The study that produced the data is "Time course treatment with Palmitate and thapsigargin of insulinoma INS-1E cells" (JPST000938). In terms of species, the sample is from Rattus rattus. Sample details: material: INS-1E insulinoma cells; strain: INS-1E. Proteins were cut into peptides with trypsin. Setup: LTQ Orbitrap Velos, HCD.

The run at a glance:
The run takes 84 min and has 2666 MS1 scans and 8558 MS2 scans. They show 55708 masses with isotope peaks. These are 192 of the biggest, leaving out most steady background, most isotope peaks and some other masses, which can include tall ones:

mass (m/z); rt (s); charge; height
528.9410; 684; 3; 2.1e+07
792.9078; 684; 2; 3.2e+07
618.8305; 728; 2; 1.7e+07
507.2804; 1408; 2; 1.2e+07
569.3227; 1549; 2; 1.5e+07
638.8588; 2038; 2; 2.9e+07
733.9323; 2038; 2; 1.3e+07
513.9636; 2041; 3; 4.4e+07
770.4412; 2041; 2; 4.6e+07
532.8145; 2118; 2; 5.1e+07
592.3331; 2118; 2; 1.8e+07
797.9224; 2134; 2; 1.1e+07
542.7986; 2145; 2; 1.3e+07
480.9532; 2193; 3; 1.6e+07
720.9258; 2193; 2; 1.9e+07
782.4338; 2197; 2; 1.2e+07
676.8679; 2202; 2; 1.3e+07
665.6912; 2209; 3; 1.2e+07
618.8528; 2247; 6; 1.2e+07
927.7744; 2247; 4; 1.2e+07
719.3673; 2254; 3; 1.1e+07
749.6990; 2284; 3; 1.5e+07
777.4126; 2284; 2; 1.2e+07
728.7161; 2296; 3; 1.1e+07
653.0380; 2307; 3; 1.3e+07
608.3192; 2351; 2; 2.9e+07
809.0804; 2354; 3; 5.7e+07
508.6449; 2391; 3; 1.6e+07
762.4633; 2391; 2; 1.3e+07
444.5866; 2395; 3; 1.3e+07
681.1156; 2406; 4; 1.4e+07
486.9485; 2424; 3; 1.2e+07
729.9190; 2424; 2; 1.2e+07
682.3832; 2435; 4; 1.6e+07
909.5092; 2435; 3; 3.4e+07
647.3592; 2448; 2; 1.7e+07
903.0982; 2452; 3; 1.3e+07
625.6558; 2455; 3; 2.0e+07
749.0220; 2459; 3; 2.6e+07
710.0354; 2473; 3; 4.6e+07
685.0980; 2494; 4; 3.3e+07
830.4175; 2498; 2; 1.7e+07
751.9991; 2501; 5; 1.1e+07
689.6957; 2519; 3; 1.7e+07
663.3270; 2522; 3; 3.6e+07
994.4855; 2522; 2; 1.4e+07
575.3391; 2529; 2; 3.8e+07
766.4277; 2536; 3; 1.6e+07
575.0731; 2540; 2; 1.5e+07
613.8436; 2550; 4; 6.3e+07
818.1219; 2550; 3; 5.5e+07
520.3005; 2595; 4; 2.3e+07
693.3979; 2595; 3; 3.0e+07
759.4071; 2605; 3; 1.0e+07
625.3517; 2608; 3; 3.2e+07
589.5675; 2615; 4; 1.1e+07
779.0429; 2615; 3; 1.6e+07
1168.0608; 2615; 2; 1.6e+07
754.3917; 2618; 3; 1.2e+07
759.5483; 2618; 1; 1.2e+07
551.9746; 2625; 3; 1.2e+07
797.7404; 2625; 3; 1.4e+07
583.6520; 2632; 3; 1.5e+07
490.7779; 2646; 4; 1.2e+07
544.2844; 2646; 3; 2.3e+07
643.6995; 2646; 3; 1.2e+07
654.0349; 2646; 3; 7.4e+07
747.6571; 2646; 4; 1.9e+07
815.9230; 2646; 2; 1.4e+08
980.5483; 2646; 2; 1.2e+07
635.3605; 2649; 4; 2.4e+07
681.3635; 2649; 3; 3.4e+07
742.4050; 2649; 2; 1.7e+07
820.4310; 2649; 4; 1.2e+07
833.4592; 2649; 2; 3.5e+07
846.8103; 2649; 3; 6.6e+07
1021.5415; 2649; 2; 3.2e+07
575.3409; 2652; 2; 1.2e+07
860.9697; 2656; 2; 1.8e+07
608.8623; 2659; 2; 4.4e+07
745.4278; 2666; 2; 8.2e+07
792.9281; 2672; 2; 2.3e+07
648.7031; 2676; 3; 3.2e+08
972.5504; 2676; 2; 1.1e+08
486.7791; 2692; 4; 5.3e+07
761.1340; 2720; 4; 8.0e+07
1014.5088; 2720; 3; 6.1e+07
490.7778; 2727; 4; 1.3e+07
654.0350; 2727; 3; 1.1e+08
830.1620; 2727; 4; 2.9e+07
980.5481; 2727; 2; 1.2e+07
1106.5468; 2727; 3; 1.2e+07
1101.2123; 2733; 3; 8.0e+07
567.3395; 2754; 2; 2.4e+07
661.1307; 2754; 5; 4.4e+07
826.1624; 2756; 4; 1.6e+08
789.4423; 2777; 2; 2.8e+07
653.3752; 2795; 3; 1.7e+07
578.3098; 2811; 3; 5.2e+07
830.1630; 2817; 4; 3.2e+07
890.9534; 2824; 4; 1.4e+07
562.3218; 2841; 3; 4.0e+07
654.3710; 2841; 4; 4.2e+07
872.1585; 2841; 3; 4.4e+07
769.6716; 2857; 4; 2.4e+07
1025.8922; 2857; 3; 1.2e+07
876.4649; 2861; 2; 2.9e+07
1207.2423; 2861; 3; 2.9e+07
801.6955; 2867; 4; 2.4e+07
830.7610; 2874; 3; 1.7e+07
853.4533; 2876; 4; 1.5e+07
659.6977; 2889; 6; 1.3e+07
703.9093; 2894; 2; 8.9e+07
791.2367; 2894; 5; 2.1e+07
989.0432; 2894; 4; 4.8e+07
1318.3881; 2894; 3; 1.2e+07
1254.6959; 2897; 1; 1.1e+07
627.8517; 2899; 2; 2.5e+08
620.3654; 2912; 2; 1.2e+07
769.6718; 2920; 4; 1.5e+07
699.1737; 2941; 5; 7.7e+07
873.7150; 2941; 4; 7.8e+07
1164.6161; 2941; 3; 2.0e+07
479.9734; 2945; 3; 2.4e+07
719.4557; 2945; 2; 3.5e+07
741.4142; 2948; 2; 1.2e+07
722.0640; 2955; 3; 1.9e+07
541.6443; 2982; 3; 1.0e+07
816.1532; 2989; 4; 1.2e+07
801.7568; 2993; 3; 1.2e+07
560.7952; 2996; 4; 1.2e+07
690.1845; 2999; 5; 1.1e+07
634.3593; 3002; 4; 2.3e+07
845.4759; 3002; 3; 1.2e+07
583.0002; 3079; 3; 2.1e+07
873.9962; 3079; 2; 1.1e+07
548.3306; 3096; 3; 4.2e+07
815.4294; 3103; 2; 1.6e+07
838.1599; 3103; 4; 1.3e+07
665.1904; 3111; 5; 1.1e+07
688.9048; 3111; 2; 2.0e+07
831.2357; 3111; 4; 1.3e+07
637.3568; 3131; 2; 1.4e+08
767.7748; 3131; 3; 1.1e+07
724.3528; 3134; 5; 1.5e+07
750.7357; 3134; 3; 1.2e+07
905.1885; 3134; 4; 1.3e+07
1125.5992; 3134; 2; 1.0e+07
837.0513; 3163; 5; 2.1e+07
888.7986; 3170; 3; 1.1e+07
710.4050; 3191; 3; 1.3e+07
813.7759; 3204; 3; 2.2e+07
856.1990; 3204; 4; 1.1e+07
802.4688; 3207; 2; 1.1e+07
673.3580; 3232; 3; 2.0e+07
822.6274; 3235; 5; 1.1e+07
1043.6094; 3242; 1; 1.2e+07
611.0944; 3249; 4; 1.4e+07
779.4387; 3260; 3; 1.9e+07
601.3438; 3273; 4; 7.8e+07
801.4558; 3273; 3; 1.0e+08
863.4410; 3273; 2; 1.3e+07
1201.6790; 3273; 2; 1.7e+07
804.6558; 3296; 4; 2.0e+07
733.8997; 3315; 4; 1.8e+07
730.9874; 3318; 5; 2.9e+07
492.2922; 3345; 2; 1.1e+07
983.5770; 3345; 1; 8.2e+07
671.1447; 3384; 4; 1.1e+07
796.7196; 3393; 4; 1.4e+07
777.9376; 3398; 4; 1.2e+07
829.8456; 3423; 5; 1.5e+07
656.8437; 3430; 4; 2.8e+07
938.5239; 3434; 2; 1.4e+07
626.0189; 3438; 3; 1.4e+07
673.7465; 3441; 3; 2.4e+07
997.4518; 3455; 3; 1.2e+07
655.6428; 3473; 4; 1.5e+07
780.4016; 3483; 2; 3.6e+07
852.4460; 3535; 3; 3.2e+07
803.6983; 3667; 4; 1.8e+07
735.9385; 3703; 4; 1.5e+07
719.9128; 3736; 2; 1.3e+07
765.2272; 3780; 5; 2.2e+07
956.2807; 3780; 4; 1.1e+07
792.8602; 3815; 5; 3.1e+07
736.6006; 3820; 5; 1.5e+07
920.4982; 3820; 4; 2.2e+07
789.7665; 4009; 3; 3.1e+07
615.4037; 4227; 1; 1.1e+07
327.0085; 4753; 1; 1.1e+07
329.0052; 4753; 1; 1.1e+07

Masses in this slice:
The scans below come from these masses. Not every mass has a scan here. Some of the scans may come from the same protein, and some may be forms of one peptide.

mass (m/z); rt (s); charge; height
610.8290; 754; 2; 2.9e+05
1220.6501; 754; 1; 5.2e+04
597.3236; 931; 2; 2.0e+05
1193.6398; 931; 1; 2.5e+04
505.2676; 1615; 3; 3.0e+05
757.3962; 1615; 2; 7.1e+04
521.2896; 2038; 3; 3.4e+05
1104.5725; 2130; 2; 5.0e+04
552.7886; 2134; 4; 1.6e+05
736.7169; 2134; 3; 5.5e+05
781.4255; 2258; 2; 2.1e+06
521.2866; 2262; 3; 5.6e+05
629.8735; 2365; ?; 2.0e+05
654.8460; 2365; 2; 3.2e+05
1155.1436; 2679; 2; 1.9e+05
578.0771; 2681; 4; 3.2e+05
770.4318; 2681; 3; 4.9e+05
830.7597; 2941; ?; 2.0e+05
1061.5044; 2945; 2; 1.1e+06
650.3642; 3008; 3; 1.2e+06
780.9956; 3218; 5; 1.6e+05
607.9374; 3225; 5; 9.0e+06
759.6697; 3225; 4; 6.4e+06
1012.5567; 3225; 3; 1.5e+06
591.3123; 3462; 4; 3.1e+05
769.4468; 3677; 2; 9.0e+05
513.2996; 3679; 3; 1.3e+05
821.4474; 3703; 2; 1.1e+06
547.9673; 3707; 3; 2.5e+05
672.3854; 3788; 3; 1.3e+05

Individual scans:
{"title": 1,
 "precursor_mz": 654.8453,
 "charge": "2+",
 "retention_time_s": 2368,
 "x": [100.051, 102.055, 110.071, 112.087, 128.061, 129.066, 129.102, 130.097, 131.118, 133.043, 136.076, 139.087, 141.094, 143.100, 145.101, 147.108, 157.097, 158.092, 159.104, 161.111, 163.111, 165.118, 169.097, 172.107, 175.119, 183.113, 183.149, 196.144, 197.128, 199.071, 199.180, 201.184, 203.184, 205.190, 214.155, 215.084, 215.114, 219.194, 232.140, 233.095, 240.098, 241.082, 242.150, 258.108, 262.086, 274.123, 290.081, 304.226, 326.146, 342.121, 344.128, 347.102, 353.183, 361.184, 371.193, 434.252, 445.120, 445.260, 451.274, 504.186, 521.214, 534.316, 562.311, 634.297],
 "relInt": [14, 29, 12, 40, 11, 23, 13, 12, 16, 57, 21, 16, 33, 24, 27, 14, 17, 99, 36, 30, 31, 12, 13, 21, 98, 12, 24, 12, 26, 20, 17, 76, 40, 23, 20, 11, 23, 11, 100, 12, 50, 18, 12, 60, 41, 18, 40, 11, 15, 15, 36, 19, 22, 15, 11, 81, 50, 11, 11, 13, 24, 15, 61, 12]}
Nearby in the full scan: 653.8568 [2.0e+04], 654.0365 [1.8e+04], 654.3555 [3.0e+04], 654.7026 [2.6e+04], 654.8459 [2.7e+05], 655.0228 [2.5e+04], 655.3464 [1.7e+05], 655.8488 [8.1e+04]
Peptide call: (itraq8)-EQLLC(cam)EGR (0.99)
Ion assignments: 102.055 (immonium E); 112.087 (immonium R-NH3); 133.043 (immonium C(cam)); 158.092 (y_1-NH3); 175.119 (y_1); 215.114 (y_2-NH3); 232.140 (y_2); 347.102 (int C(cam)EG); 361.184 (y_3); 434.252 (b_1); 504.186 (y_4-NH3); 521.214 (y_4); 534.316 (a_2); 562.311 (b_2); 634.297 (y_5)

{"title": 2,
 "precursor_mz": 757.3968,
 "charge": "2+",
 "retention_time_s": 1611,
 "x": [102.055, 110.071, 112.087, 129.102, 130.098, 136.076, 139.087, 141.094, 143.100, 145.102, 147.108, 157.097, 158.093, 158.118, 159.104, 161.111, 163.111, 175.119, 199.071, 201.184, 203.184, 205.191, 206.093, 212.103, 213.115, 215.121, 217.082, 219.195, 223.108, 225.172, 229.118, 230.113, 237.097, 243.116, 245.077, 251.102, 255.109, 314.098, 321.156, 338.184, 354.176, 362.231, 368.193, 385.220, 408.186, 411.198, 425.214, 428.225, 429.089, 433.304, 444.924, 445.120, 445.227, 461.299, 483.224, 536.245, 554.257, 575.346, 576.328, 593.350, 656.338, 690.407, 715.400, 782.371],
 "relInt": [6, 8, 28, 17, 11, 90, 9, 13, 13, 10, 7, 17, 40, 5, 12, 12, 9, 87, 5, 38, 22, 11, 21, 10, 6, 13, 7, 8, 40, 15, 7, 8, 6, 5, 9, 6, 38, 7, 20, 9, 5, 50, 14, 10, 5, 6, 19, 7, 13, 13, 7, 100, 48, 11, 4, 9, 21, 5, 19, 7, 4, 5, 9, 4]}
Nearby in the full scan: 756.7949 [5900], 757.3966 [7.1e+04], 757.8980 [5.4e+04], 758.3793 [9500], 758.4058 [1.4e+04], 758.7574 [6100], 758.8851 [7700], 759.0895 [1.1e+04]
Peptide call: (itraq8)-GVDRIDESYR (0.99)
Ion assignments: 102.055 (immonium E); 112.087 (immonium R-NH3); 136.076 (immonium Y); 158.093 (y_1-NH3); 175.119 (y_1); 321.156 (y_2-NH3); 338.184 (y_2); 362.231 (b_1); 385.220 (int DRI); 408.186 (y_3-NH3); 425.214 (y_3); 433.304 (a_2); 461.299 (b_2); 536.245 (y_4-H2O); 554.257 (y_4); 576.328 (b_3); 715.400 (b_4-NH3); 782.371 (y_6)

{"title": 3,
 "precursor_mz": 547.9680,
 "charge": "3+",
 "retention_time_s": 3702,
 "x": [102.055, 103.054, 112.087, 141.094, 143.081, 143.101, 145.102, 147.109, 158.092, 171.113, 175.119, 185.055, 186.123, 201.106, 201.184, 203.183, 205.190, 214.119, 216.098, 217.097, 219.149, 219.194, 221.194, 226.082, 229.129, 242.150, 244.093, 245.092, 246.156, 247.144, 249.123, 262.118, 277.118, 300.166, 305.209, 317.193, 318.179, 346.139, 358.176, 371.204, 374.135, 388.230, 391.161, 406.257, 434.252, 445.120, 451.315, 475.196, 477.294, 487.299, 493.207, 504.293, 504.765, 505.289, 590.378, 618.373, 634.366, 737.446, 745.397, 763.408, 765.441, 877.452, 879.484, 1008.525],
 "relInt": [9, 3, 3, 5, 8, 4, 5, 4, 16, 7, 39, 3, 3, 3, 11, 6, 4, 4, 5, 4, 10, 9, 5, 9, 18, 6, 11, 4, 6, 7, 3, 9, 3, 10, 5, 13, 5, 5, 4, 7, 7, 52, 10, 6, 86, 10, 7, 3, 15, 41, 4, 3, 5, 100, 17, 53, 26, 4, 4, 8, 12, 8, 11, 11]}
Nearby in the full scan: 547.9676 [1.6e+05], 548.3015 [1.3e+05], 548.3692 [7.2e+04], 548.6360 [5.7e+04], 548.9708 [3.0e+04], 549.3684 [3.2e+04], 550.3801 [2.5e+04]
Peptide call: (itraq8)-EALFNEFVAAAR (0.99)
Ion assignments: 102.055 (immonium E); 112.087 (immonium R-NH3); 143.081 (int AA); 158.092 (y_1-NH3); 171.113 (int VA); 175.119 (y_1); 214.119 (int AAA); 216.098 (int NE-CO); 219.149 (int FV-CO); 226.082 (int NE-H2O); 229.129 (y_2-NH3); 242.150 (int VAA); 244.093 (int NE); 245.092 (int NE M+1); 246.156 (y_2); 247.144 (int FV); 249.123 (int EF-CO); 262.118 (int FN); 277.118 (int EF); 300.166 (y_3-NH3); 305.209 (whole tag); 317.193 (y_3); 318.179 (int FVA); 371.204 (y_4-NH3); 388.230 (y_4); 391.161 (int FNE); 406.257 (a_1); 434.252 (b_1); 477.294 (a_2); 487.299 (y_5); 505.289 (b_2); 590.378 (a_3); 618.373 (b_3); 634.366 (y_6); 737.446 (a_4); 745.397 (y_7-H2O); 763.408 (y_7); 765.441 (b_4); 877.452 (y_8); 879.484 (b_5); 1008.525 (b_6)

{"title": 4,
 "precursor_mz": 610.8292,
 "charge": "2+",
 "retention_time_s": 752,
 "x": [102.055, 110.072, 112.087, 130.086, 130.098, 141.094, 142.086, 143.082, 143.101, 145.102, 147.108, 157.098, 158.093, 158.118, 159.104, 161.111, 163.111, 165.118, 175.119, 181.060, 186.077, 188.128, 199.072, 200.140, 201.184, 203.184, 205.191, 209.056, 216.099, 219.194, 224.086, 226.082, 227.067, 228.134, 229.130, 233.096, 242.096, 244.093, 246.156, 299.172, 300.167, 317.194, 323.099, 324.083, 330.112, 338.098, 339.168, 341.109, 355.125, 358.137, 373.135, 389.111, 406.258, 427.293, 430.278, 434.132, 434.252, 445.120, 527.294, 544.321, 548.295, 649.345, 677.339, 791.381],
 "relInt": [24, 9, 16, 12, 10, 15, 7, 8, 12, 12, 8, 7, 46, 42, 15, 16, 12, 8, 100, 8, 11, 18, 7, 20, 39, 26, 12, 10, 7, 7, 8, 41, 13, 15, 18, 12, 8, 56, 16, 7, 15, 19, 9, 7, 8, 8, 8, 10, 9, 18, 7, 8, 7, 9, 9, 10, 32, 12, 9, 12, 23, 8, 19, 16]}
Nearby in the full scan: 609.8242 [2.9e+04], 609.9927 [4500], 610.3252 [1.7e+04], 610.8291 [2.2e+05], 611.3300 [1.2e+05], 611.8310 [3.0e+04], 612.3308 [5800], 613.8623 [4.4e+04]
Peptide call: (itraq8)-ENENIAAR (0.99)
Ion assignments: 102.055 (immonium E); 112.087 (immonium R-NH3); 158.093 (y_1-NH3); 175.119 (y_1); 229.130 (y_2-NH3); 246.156 (y_2); 299.172 (int NIA); 300.167 (y_3-NH3); 317.194 (y_3); 358.137 (int NEN); 406.258 (a_1); 430.278 (y_4); 434.252 (b_1); 527.294 (y_5-NH3); 544.321 (y_5); 548.295 (b_2); 649.345 (a_3); 677.339 (b_3); 791.381 (b_4)

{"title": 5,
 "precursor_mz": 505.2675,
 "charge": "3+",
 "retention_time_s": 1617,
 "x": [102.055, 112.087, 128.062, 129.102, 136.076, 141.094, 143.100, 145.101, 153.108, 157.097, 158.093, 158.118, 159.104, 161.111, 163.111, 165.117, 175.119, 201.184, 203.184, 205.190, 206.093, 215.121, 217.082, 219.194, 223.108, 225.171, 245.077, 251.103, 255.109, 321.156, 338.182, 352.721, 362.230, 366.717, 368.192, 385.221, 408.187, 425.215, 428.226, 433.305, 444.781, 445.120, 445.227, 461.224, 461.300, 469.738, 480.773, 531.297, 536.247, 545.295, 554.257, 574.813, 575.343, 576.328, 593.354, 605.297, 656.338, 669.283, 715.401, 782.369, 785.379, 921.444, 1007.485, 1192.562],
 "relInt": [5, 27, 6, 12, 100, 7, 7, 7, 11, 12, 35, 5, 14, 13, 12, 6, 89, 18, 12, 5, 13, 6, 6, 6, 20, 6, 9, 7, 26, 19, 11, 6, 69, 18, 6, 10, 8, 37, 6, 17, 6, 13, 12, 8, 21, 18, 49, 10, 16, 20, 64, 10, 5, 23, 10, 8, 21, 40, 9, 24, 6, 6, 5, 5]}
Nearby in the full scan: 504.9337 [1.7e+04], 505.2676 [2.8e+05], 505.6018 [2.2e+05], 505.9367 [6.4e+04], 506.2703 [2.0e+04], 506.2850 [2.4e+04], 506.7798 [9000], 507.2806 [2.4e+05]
Same neutral mass as scan 2, at another charge and at about the same time. The peaks in common include that scan's b_1, b_2, b_3, y_1, y_2, y_3, y_4 and y_6.
Peptide call: (itraq8)-GVDRIDESYR (0.99)
Ion assignments: 102.055 (immonium E); 112.087 (immonium R-NH3); 136.076 (immonium Y); 158.093 (y_1-NH3); 175.119 (y_1); 217.082 (int ES); 223.108 (int SY-CO); 245.077 (int DE); 251.103 (int SY); 321.156 (y_2-NH3); 338.182 (y_2); 362.230 (b_1); 366.717 (b_4²⁺); 385.221 (int DRI); 408.187 (y_3-NH3); 425.215 (y_3); 433.305 (a_2); 461.224 (y_7-NH3²⁺); 461.300 (b_2); 469.738 (y_7²⁺); 480.773 (b_6²⁺); 536.247 (y_4-H2O); 545.295 (b_7²⁺); 554.257 (y_4); 576.328 (b_3); 669.283 (y_5); 715.401 (b_4-NH3); 782.369 (y_6); 921.444 (y_7-NH3)

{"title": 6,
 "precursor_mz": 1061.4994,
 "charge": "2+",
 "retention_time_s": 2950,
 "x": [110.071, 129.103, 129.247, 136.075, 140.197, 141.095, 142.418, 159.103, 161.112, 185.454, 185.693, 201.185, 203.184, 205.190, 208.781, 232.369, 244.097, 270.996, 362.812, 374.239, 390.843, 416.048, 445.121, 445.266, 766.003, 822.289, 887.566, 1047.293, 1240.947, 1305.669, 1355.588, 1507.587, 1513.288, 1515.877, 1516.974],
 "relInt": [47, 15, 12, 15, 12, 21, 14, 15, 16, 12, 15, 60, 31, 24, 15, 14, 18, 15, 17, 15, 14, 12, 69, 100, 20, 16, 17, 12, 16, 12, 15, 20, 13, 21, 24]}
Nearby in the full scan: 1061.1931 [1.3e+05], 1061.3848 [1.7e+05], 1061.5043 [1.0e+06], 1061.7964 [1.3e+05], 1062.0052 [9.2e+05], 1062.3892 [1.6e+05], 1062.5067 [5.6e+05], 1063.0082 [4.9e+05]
Peptide call: none found

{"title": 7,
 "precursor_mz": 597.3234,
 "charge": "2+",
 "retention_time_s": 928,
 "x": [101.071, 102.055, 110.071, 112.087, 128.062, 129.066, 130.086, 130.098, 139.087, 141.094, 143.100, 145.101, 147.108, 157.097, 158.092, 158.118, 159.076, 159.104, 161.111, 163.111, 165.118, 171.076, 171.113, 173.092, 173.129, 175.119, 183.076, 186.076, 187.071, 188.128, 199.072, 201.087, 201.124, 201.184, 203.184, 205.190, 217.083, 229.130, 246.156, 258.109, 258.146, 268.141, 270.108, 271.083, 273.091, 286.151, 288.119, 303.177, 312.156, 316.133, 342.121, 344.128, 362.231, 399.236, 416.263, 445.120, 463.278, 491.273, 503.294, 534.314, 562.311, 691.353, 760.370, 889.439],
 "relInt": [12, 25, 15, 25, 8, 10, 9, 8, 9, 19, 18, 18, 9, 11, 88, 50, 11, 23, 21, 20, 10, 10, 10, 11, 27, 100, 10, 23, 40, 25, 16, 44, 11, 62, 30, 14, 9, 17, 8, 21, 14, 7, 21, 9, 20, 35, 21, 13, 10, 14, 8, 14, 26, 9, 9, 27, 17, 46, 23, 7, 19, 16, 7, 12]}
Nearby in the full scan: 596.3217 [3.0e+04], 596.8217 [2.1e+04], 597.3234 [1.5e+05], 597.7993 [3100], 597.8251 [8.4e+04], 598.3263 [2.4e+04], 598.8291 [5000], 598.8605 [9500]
Peptide call: (itraq8)-GEAESLGAR (0.99)
Ion assignments: 102.055 (immonium E); 112.087 (immonium R-NH3); 158.092 (y_1-NH3); 175.119 (y_1); 229.130 (y_2-NH3); 246.156 (y_2); 258.146 (int SLG); 270.108 (int AES-H2O); 286.151 (y_3-NH3); 288.119 (int AES); 303.177 (y_3); 362.231 (b_1); 399.236 (y_4-NH3); 416.263 (y_4); 463.278 (a_2); 491.273 (b_2); 503.294 (y_5); 534.314 (a_3); 562.311 (b_3); 691.353 (b_4); 760.370 (b_5-H2O)

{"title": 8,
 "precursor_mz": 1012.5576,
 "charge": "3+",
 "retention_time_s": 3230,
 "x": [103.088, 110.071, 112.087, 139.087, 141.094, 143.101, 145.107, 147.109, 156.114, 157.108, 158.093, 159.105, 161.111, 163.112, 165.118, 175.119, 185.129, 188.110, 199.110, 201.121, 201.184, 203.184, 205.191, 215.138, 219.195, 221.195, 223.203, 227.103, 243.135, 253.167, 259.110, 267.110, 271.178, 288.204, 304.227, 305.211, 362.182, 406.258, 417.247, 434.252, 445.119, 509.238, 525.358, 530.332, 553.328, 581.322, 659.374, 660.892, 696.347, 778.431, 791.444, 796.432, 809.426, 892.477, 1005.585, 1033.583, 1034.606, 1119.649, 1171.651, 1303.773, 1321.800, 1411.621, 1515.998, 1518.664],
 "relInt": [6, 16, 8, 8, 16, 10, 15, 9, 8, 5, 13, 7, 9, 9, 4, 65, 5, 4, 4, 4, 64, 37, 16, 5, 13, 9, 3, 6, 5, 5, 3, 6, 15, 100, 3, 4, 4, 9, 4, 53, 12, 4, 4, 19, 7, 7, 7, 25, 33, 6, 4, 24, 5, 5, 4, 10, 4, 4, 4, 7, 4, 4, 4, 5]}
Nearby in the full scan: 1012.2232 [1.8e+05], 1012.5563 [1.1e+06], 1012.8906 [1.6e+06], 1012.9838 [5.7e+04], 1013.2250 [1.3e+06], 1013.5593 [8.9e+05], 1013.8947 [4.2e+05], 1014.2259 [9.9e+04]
Peptide call: (itraq8)-EFDLTK(itraq8)EEDLAALRHEIELR (0.99)
Ion assignments: 110.071 (immonium H); 112.087 (immonium R-NH3); 157.108 (y_1-H2O); 158.093 (y_1-NH3); 175.119 (y_1); 185.129 (int LA); 215.138 (int LT); 243.135 (int EI); 267.110 (int HE); 271.178 (y_2-NH3); 288.204 (y_2); 305.211 (whole tag); 406.258 (a_1); 417.247 (y_3); 434.252 (b_1); 509.238 (int HEIE); 530.332 (y_4); 553.328 (a_2); 581.322 (b_2); 659.374 (y_5); 660.892 (y_11²⁺); 696.347 (b_3); 796.432 (y_6); 892.477 (b_5-H2O)

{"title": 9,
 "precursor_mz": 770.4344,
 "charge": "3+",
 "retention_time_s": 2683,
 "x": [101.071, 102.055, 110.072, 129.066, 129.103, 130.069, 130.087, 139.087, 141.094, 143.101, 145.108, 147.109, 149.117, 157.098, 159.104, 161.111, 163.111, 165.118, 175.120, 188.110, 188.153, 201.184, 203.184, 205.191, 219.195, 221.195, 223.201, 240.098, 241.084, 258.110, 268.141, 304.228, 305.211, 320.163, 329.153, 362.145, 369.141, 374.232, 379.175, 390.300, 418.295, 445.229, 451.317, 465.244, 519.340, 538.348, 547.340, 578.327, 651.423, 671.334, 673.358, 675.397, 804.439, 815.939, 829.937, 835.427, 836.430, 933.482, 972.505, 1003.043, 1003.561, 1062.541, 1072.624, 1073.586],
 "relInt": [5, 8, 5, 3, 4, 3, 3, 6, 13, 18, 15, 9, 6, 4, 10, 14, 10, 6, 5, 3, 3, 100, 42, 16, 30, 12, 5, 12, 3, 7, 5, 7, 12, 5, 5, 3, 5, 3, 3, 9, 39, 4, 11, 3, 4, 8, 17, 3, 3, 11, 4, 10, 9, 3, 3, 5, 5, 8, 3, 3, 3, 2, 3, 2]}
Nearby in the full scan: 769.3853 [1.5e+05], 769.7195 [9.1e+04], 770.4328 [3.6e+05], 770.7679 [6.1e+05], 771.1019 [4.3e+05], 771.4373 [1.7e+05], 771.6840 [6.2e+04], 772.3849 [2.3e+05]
Peptide call: (itraq8)-LEQEEQQRLAELSK(itraq8) (0.99)
Ion assignments: 101.071 (immonium Q); 102.055 (immonium E); 305.211 (whole tag); 390.300 (a_1); 418.295 (b_1); 451.317 (y_1); 519.340 (a_2); 538.348 (y_2); 547.340 (b_2); 673.358 (b_8²⁺); 675.397 (b_3); 804.439 (b_4); 829.937 (b_11²⁺); 933.482 (b_5)

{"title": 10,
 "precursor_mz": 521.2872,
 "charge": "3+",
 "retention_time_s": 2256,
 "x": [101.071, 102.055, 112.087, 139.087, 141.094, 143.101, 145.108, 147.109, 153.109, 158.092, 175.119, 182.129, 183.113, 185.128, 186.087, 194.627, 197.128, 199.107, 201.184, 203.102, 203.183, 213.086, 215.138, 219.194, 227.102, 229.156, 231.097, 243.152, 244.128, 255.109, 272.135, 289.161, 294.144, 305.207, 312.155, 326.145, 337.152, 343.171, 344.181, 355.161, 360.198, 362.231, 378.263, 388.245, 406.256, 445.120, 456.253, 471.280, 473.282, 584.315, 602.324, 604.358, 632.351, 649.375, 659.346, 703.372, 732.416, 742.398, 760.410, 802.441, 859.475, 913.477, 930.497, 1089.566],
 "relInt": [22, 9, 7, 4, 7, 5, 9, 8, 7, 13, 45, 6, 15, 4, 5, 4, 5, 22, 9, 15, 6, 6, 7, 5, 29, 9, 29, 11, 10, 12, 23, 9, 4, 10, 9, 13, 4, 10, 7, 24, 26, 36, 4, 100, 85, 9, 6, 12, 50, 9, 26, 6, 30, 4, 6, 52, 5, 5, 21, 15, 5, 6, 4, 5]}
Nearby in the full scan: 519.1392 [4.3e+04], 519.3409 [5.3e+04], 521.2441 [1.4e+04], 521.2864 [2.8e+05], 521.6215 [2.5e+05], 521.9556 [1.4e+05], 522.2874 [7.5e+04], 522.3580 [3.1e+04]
Peptide call: (itraq8)-TPEQVTEIANR (0.99)
Ion assignments: 101.071 (immonium Q); 102.055 (immonium E); 112.087 (immonium R-NH3); 158.092 (y_1-NH3); 175.119 (y_1); 185.128 (int IA); 186.087 (int AN); 199.107 (int PE-CO); 203.102 (int TE-CO); 213.086 (int TE-H2O); 227.102 (int PE); 231.097 (int TE); 272.135 (y_2-NH3); 289.161 (y_2); 305.207 (whole tag); 337.152 (int PEQ-H2O); 343.171 (y_3-NH3); 344.181 (int TEI); 355.161 (int PEQ); 360.198 (y_3); 378.263 (a_1); 406.256 (b_1); 456.253 (y_4-NH3); 473.282 (y_4); 584.315 (y_5-H2O); 602.324 (y_5); 604.358 (a_3); 632.351 (b_3); 703.372 (y_6); 732.416 (a_4); 742.398 (b_4-H2O); 760.410 (b_4); 802.441 (y_7); 859.475 (b_5); 913.477 (y_8-NH3); 930.497 (y_8); 1089.566 (b_7)

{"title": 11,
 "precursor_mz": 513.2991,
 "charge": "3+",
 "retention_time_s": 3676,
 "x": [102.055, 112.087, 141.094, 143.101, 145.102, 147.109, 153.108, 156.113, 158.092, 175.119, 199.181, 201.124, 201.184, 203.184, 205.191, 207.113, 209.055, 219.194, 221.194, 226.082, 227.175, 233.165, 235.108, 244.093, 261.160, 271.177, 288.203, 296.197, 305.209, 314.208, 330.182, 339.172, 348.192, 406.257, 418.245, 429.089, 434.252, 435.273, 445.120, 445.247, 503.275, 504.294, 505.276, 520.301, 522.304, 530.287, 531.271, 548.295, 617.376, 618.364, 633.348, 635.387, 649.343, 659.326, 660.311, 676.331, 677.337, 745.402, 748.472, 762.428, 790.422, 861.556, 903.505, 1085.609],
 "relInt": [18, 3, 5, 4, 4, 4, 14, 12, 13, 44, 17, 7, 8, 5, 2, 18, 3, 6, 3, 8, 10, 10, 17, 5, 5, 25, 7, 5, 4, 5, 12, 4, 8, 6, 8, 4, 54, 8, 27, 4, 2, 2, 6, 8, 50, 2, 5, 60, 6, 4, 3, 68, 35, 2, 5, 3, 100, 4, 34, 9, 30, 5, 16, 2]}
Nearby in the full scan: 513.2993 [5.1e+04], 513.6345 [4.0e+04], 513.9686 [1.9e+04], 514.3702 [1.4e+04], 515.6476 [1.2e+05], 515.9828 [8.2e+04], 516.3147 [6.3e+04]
Peptide call: (itraq8)-ENELIISFLR (0.99)
Ion assignments: 102.055 (immonium E); 112.087 (immonium R-NH3); 158.092 (y_1-NH3); 175.119 (y_1); 199.181 (int LI-CO); 201.124 (int IS); 207.113 (int SF-CO); 226.082 (int NE-H2O); 227.175 (int LI); 233.165 (int FL-CO); 235.108 (int SF); 244.093 (int NE); 261.160 (int FL); 271.177 (y_2-NH3); 288.203 (y_2); 296.197 (int IIS-H2O); 305.209 (whole tag); 314.208 (int IIS); 330.182 (int ISF-H2O); 348.192 (int ISF); 406.257 (a_1); 418.245 (y_3-NH3); 434.252 (b_1); 435.273 (y_3); 504.294 (y_4-H2O); 505.276 (y_4-NH3); 520.301 (a_2); 522.304 (y_4); 530.287 (b_2-H2O); 531.271 (b_2-NH3); 548.295 (b_2); 617.376 (y_5-H2O); 618.364 (y_5-NH3); 635.387 (y_5); 649.343 (a_3); 659.326 (b_3-H2O); 660.311 (b_3-NH3); 677.337 (b_3); 748.472 (y_6); 762.428 (a_4); 790.422 (b_4); 861.556 (y_7); 903.505 (b_5); 1085.609 (b_7-H2O)

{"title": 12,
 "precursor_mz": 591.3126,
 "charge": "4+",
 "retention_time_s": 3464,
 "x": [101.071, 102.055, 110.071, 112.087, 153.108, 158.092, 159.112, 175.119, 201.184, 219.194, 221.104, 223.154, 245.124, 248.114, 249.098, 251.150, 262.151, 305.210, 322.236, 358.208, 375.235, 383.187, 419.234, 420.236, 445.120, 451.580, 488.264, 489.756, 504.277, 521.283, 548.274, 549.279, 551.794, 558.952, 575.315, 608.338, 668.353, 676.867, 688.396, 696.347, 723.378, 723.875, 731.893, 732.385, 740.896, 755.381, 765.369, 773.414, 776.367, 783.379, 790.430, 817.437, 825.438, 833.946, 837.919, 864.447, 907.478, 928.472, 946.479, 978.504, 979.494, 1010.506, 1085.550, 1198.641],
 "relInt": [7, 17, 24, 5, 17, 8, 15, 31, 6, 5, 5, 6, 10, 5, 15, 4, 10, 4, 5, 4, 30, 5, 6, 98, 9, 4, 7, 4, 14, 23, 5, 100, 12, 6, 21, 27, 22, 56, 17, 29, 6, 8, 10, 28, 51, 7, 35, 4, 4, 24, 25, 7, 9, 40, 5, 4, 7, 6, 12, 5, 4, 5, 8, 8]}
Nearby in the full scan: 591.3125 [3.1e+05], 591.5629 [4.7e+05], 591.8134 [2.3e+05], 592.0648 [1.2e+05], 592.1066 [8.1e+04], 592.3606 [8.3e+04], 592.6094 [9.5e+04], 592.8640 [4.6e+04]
Peptide call: (itraq8)-DEFSVQHIREELAELSR (0.99)
Ion assignments: 101.071 (immonium Q); 102.055 (immonium E); 110.071 (immonium H); 112.087 (immonium R-NH3); 158.092 (y_1-NH3); 175.119 (y_1); 223.154 (int HI-CO); 245.124 (y_2-NH3); 251.150 (int HI); 262.151 (y_2); 305.210 (whole tag); 358.208 (y_3-NH3); 375.235 (y_3); 420.236 (b_1); 451.580 (y_11³⁺); 504.277 (y_4); 521.283 (a_2); 549.279 (b_2); 551.794 (y_9²⁺); 558.952 (b_11³⁺); 575.315 (y_5); 608.338 (y_10²⁺); 668.353 (a_3); 676.867 (y_11²⁺); 688.396 (y_6); 696.347 (b_3); 731.893 (y_12-H2O²⁺); 732.385 (y_12-NH3²⁺); 740.896 (y_12²⁺); 755.381 (a_4); 765.369 (b_4-H2O); 783.379 (b_4); 790.430 (y_13²⁺); 817.437 (y_7); 825.438 (y_14-NH3²⁺); 833.946 (y_14²⁺); 837.919 (b_11²⁺); 864.447 (b_5-H2O); 907.478 (y_15²⁺); 928.472 (y_8-H2O); 946.479 (y_8); 1010.506 (b_6); 1085.550 (y_9-NH3); 1198.641 (y_10-NH3)

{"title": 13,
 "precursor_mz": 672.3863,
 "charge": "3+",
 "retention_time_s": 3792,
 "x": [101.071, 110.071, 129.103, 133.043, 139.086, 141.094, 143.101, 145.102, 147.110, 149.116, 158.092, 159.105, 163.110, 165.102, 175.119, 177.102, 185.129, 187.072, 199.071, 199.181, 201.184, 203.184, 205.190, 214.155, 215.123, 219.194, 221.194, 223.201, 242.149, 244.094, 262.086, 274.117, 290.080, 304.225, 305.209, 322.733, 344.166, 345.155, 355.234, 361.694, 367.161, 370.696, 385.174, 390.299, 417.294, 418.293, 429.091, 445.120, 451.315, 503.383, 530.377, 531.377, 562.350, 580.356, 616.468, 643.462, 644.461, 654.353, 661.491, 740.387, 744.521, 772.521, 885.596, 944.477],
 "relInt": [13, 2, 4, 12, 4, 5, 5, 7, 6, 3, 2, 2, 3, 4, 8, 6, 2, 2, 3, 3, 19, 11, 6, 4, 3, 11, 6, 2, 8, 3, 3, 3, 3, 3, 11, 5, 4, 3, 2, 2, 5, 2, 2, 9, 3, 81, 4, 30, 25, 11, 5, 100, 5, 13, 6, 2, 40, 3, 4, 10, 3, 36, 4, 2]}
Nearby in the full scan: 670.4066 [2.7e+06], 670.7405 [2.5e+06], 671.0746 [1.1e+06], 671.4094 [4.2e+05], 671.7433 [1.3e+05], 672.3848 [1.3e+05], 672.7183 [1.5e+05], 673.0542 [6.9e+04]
Peptide call: (itraq8)-LLIQLADGFC(cam)EK(itraq8) (0.99)
Ion assignments: 101.071 (immonium Q); 133.043 (immonium C(cam)); 185.129 (int LA); 187.072 (int AD); 214.155 (int IQ-CO); 242.149 (int IQ); 244.094 (int ADG); 262.086 (int C(cam)E-CO); 290.080 (int C(cam)E); 305.209 (whole tag); 355.234 (int LIQ); 361.694 (y_3-H2O²⁺); 370.696 (y_3²⁺); 390.299 (a_1); 418.293 (b_1); 451.315 (y_1); 503.383 (a_2); 531.377 (b_2); 562.350 (y_2-H2O); 580.356 (y_2); 616.468 (a_3); 644.461 (b_3); 740.387 (y_3); 744.521 (a_4); 772.521 (b_4); 885.596 (b_5); 944.477 (y_5)

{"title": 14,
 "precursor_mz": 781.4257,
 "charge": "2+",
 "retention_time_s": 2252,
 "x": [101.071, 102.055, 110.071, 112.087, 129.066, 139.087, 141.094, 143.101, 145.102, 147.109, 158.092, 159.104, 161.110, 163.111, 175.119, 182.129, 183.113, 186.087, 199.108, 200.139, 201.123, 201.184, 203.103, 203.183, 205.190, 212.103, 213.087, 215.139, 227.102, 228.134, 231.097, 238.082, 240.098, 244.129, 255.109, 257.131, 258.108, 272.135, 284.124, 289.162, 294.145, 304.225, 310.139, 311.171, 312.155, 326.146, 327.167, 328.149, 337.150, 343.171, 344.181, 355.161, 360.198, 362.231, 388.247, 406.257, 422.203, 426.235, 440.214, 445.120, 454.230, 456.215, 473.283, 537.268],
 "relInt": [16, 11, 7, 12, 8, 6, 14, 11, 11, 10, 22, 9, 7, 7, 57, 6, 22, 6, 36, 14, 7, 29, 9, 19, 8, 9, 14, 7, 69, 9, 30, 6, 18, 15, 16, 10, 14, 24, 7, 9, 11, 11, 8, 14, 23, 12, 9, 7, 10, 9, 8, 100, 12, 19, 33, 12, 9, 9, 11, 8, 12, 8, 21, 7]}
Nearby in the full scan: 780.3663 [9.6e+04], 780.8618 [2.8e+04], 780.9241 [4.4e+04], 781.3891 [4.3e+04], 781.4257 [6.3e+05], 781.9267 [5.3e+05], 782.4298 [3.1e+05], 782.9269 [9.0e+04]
Same neutral mass as scan 10, in a different charge state and at about the same time. Shared peaks include scan 10's b_1, y_1, y_2, y_3 and y_4.
Peptide call: (itraq8)-TPEQVTEIANR (0.99)
Ion assignments: 101.071 (immonium Q); 102.055 (immonium E); 112.087 (immonium R-NH3); 158.092 (y_1-NH3); 175.119 (y_1); 272.135 (y_2-NH3); 289.162 (y_2); 343.171 (y_3-NH3); 360.198 (y_3); 406.257 (b_1); 473.283 (y_4)

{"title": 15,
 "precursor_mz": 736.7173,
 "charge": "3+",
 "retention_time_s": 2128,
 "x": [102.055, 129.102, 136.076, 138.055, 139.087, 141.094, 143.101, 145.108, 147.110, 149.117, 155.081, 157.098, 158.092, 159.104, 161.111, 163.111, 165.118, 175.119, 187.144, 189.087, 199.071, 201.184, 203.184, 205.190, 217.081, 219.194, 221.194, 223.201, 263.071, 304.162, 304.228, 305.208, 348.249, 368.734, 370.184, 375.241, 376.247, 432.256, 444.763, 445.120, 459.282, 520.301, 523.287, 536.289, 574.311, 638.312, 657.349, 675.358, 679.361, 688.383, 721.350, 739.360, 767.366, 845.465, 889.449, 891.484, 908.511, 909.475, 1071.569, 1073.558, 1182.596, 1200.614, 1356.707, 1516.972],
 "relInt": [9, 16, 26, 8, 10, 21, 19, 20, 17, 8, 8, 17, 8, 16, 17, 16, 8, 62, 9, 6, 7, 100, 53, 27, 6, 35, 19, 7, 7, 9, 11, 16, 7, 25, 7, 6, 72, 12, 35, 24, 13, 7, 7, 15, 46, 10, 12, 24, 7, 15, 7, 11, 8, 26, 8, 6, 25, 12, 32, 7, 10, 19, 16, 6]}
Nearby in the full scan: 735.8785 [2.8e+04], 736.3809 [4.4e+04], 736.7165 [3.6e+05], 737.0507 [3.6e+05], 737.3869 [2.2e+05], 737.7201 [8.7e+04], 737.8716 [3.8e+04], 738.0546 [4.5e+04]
Peptide call: (itraq8)-AM(ox)DTLGVEYGDK(itraq8)ER (0.99)
Ion assignments: 102.055 (immonium E); 136.076 (immonium Y); 158.092 (y_1-NH3); 175.119 (y_1); 304.162 (y_2); 305.208 (whole tag); 348.249 (a_1); 368.734 (y_3²⁺); 376.247 (b_1); 459.282 (b_2-CH4SO); 523.287 (b_2); 536.289 (y_6²⁺); 574.311 (b_3-CH4SO); 638.312 (b_3); 675.358 (b_4-CH4SO); 721.350 (b_4-H2O); 739.360 (b_4); 845.465 (b_6-CH4SO); 908.511 (y_5); 909.475 (b_6); 1071.569 (y_6); 1182.596 (y_7-H2O); 1200.614 (y_7); 1356.707 (y_9)

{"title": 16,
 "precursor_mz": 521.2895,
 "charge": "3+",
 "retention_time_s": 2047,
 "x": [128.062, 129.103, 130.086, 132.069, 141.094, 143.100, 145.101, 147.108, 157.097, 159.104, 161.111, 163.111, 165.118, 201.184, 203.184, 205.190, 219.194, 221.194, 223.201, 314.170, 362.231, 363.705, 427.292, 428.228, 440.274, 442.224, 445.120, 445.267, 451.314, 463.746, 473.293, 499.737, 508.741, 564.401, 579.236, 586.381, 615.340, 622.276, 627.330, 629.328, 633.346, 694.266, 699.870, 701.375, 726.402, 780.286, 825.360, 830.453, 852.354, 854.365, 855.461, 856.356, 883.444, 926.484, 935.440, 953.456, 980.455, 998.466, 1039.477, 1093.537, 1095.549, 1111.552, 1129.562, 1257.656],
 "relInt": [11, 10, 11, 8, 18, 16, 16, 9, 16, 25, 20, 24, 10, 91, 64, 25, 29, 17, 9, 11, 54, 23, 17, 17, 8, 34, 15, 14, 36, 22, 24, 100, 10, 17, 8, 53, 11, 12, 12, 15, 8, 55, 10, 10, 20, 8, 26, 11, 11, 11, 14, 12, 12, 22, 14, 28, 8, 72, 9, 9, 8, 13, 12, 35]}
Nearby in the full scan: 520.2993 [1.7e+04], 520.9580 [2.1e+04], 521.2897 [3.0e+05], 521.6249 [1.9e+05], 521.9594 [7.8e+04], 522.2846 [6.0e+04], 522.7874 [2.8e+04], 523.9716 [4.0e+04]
Peptide call: (itraq8)-EMM(ox)SQALK(itraq8) (0.50); else (itraq8)-EM(ox)MSQALK(itraq8) (0.40)
The site of the modification is ambiguous.
Ion assignments for the leading candidate: 451.314 (y_1); 564.401 (y_2); 980.455 (b_6-H2O); 998.466 (b_6); 1093.537 (b_7-H2O); 1111.552 (b_7)

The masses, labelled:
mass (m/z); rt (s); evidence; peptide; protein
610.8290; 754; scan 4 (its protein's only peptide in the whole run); (itraq8)-ENENIAAR; Golgb1 (rests on one peptide)
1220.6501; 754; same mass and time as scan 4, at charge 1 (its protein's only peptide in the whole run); (itraq8)-ENENIAAR; Golgb1 (rests on one peptide)
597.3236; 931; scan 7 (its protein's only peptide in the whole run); (itraq8)-GEAESLGAR; Zfta (rests on one peptide)
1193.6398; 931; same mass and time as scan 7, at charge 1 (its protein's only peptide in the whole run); (itraq8)-GEAESLGAR; Zfta (rests on one peptide)
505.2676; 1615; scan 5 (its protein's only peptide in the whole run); (itraq8)-GVDRIDESYR; Sec23ip (rests on one peptide)
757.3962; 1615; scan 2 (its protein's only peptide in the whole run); (itraq8)-GVDRIDESYR; Sec23ip (rests on one peptide)
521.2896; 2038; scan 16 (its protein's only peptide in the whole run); (itraq8)-EMM(ox)SQALK(itraq8) (site uncertain); Ets1 (rests on one peptide)
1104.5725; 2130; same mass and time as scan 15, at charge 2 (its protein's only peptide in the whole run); (itraq8)-AM(ox)DTLGVEYGDK(itraq8)ER; Gnao1 (rests on one peptide)
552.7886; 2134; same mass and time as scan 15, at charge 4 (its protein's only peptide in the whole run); (itraq8)-AM(ox)DTLGVEYGDK(itraq8)ER; Gnao1 (rests on one peptide)
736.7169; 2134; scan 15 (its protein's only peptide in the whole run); (itraq8)-AM(ox)DTLGVEYGDK(itraq8)ER; Gnao1 (rests on one peptide)
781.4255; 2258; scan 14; (itraq8)-TPEQVTEIANR; Timm50
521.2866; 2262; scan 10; (itraq8)-TPEQVTEIANR; Timm50
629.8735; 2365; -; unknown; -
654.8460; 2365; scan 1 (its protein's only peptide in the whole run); (itraq8)-EQLLC(cam)EGR; Sin3b (rests on one peptide)
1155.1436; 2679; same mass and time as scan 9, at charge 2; (itraq8)-LEQEEQQRLAELSK(itraq8); Timm50
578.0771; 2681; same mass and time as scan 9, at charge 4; (itraq8)-LEQEEQQRLAELSK(itraq8); Timm50
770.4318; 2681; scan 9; (itraq8)-LEQEEQQRLAELSK(itraq8); Timm50
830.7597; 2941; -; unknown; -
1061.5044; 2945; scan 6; unknown; -
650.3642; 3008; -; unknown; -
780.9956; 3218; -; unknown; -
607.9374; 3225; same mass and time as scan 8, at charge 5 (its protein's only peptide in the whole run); (itraq8)-EFDLTK(itraq8)EEDLAALRHEIELR; Opa1 (rests on one peptide)
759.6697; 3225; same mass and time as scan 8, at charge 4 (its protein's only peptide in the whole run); (itraq8)-EFDLTK(itraq8)EEDLAALRHEIELR; Opa1 (rests on one peptide)
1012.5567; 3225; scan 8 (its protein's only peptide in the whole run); (itraq8)-EFDLTK(itraq8)EEDLAALRHEIELR; Opa1 (rests on one peptide)
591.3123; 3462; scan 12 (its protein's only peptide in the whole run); (itraq8)-DEFSVQHIREELAELSR; Ttc19 (rests on one peptide)
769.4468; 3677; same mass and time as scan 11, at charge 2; (itraq8)-ENELIISFLR; Tbc1d1
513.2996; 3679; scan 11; (itraq8)-ENELIISFLR; Tbc1d1
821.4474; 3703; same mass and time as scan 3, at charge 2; (itraq8)-EALFNEFVAAAR; Tcerg1
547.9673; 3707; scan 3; (itraq8)-EALFNEFVAAAR; Tcerg1
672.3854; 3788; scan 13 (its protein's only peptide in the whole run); (itraq8)-LLIQLADGFC(cam)EK(itraq8); Trio (rests on one peptide)

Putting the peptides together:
- Scans 9, 10 and 14: 2 peptides of Mitochondrial import inner membrane translocase subunit TIM50 (Timm50, D3ZJX5, Rattus norvegicus). These scans cover residues 33-43 and 319-332 of its 354 residues.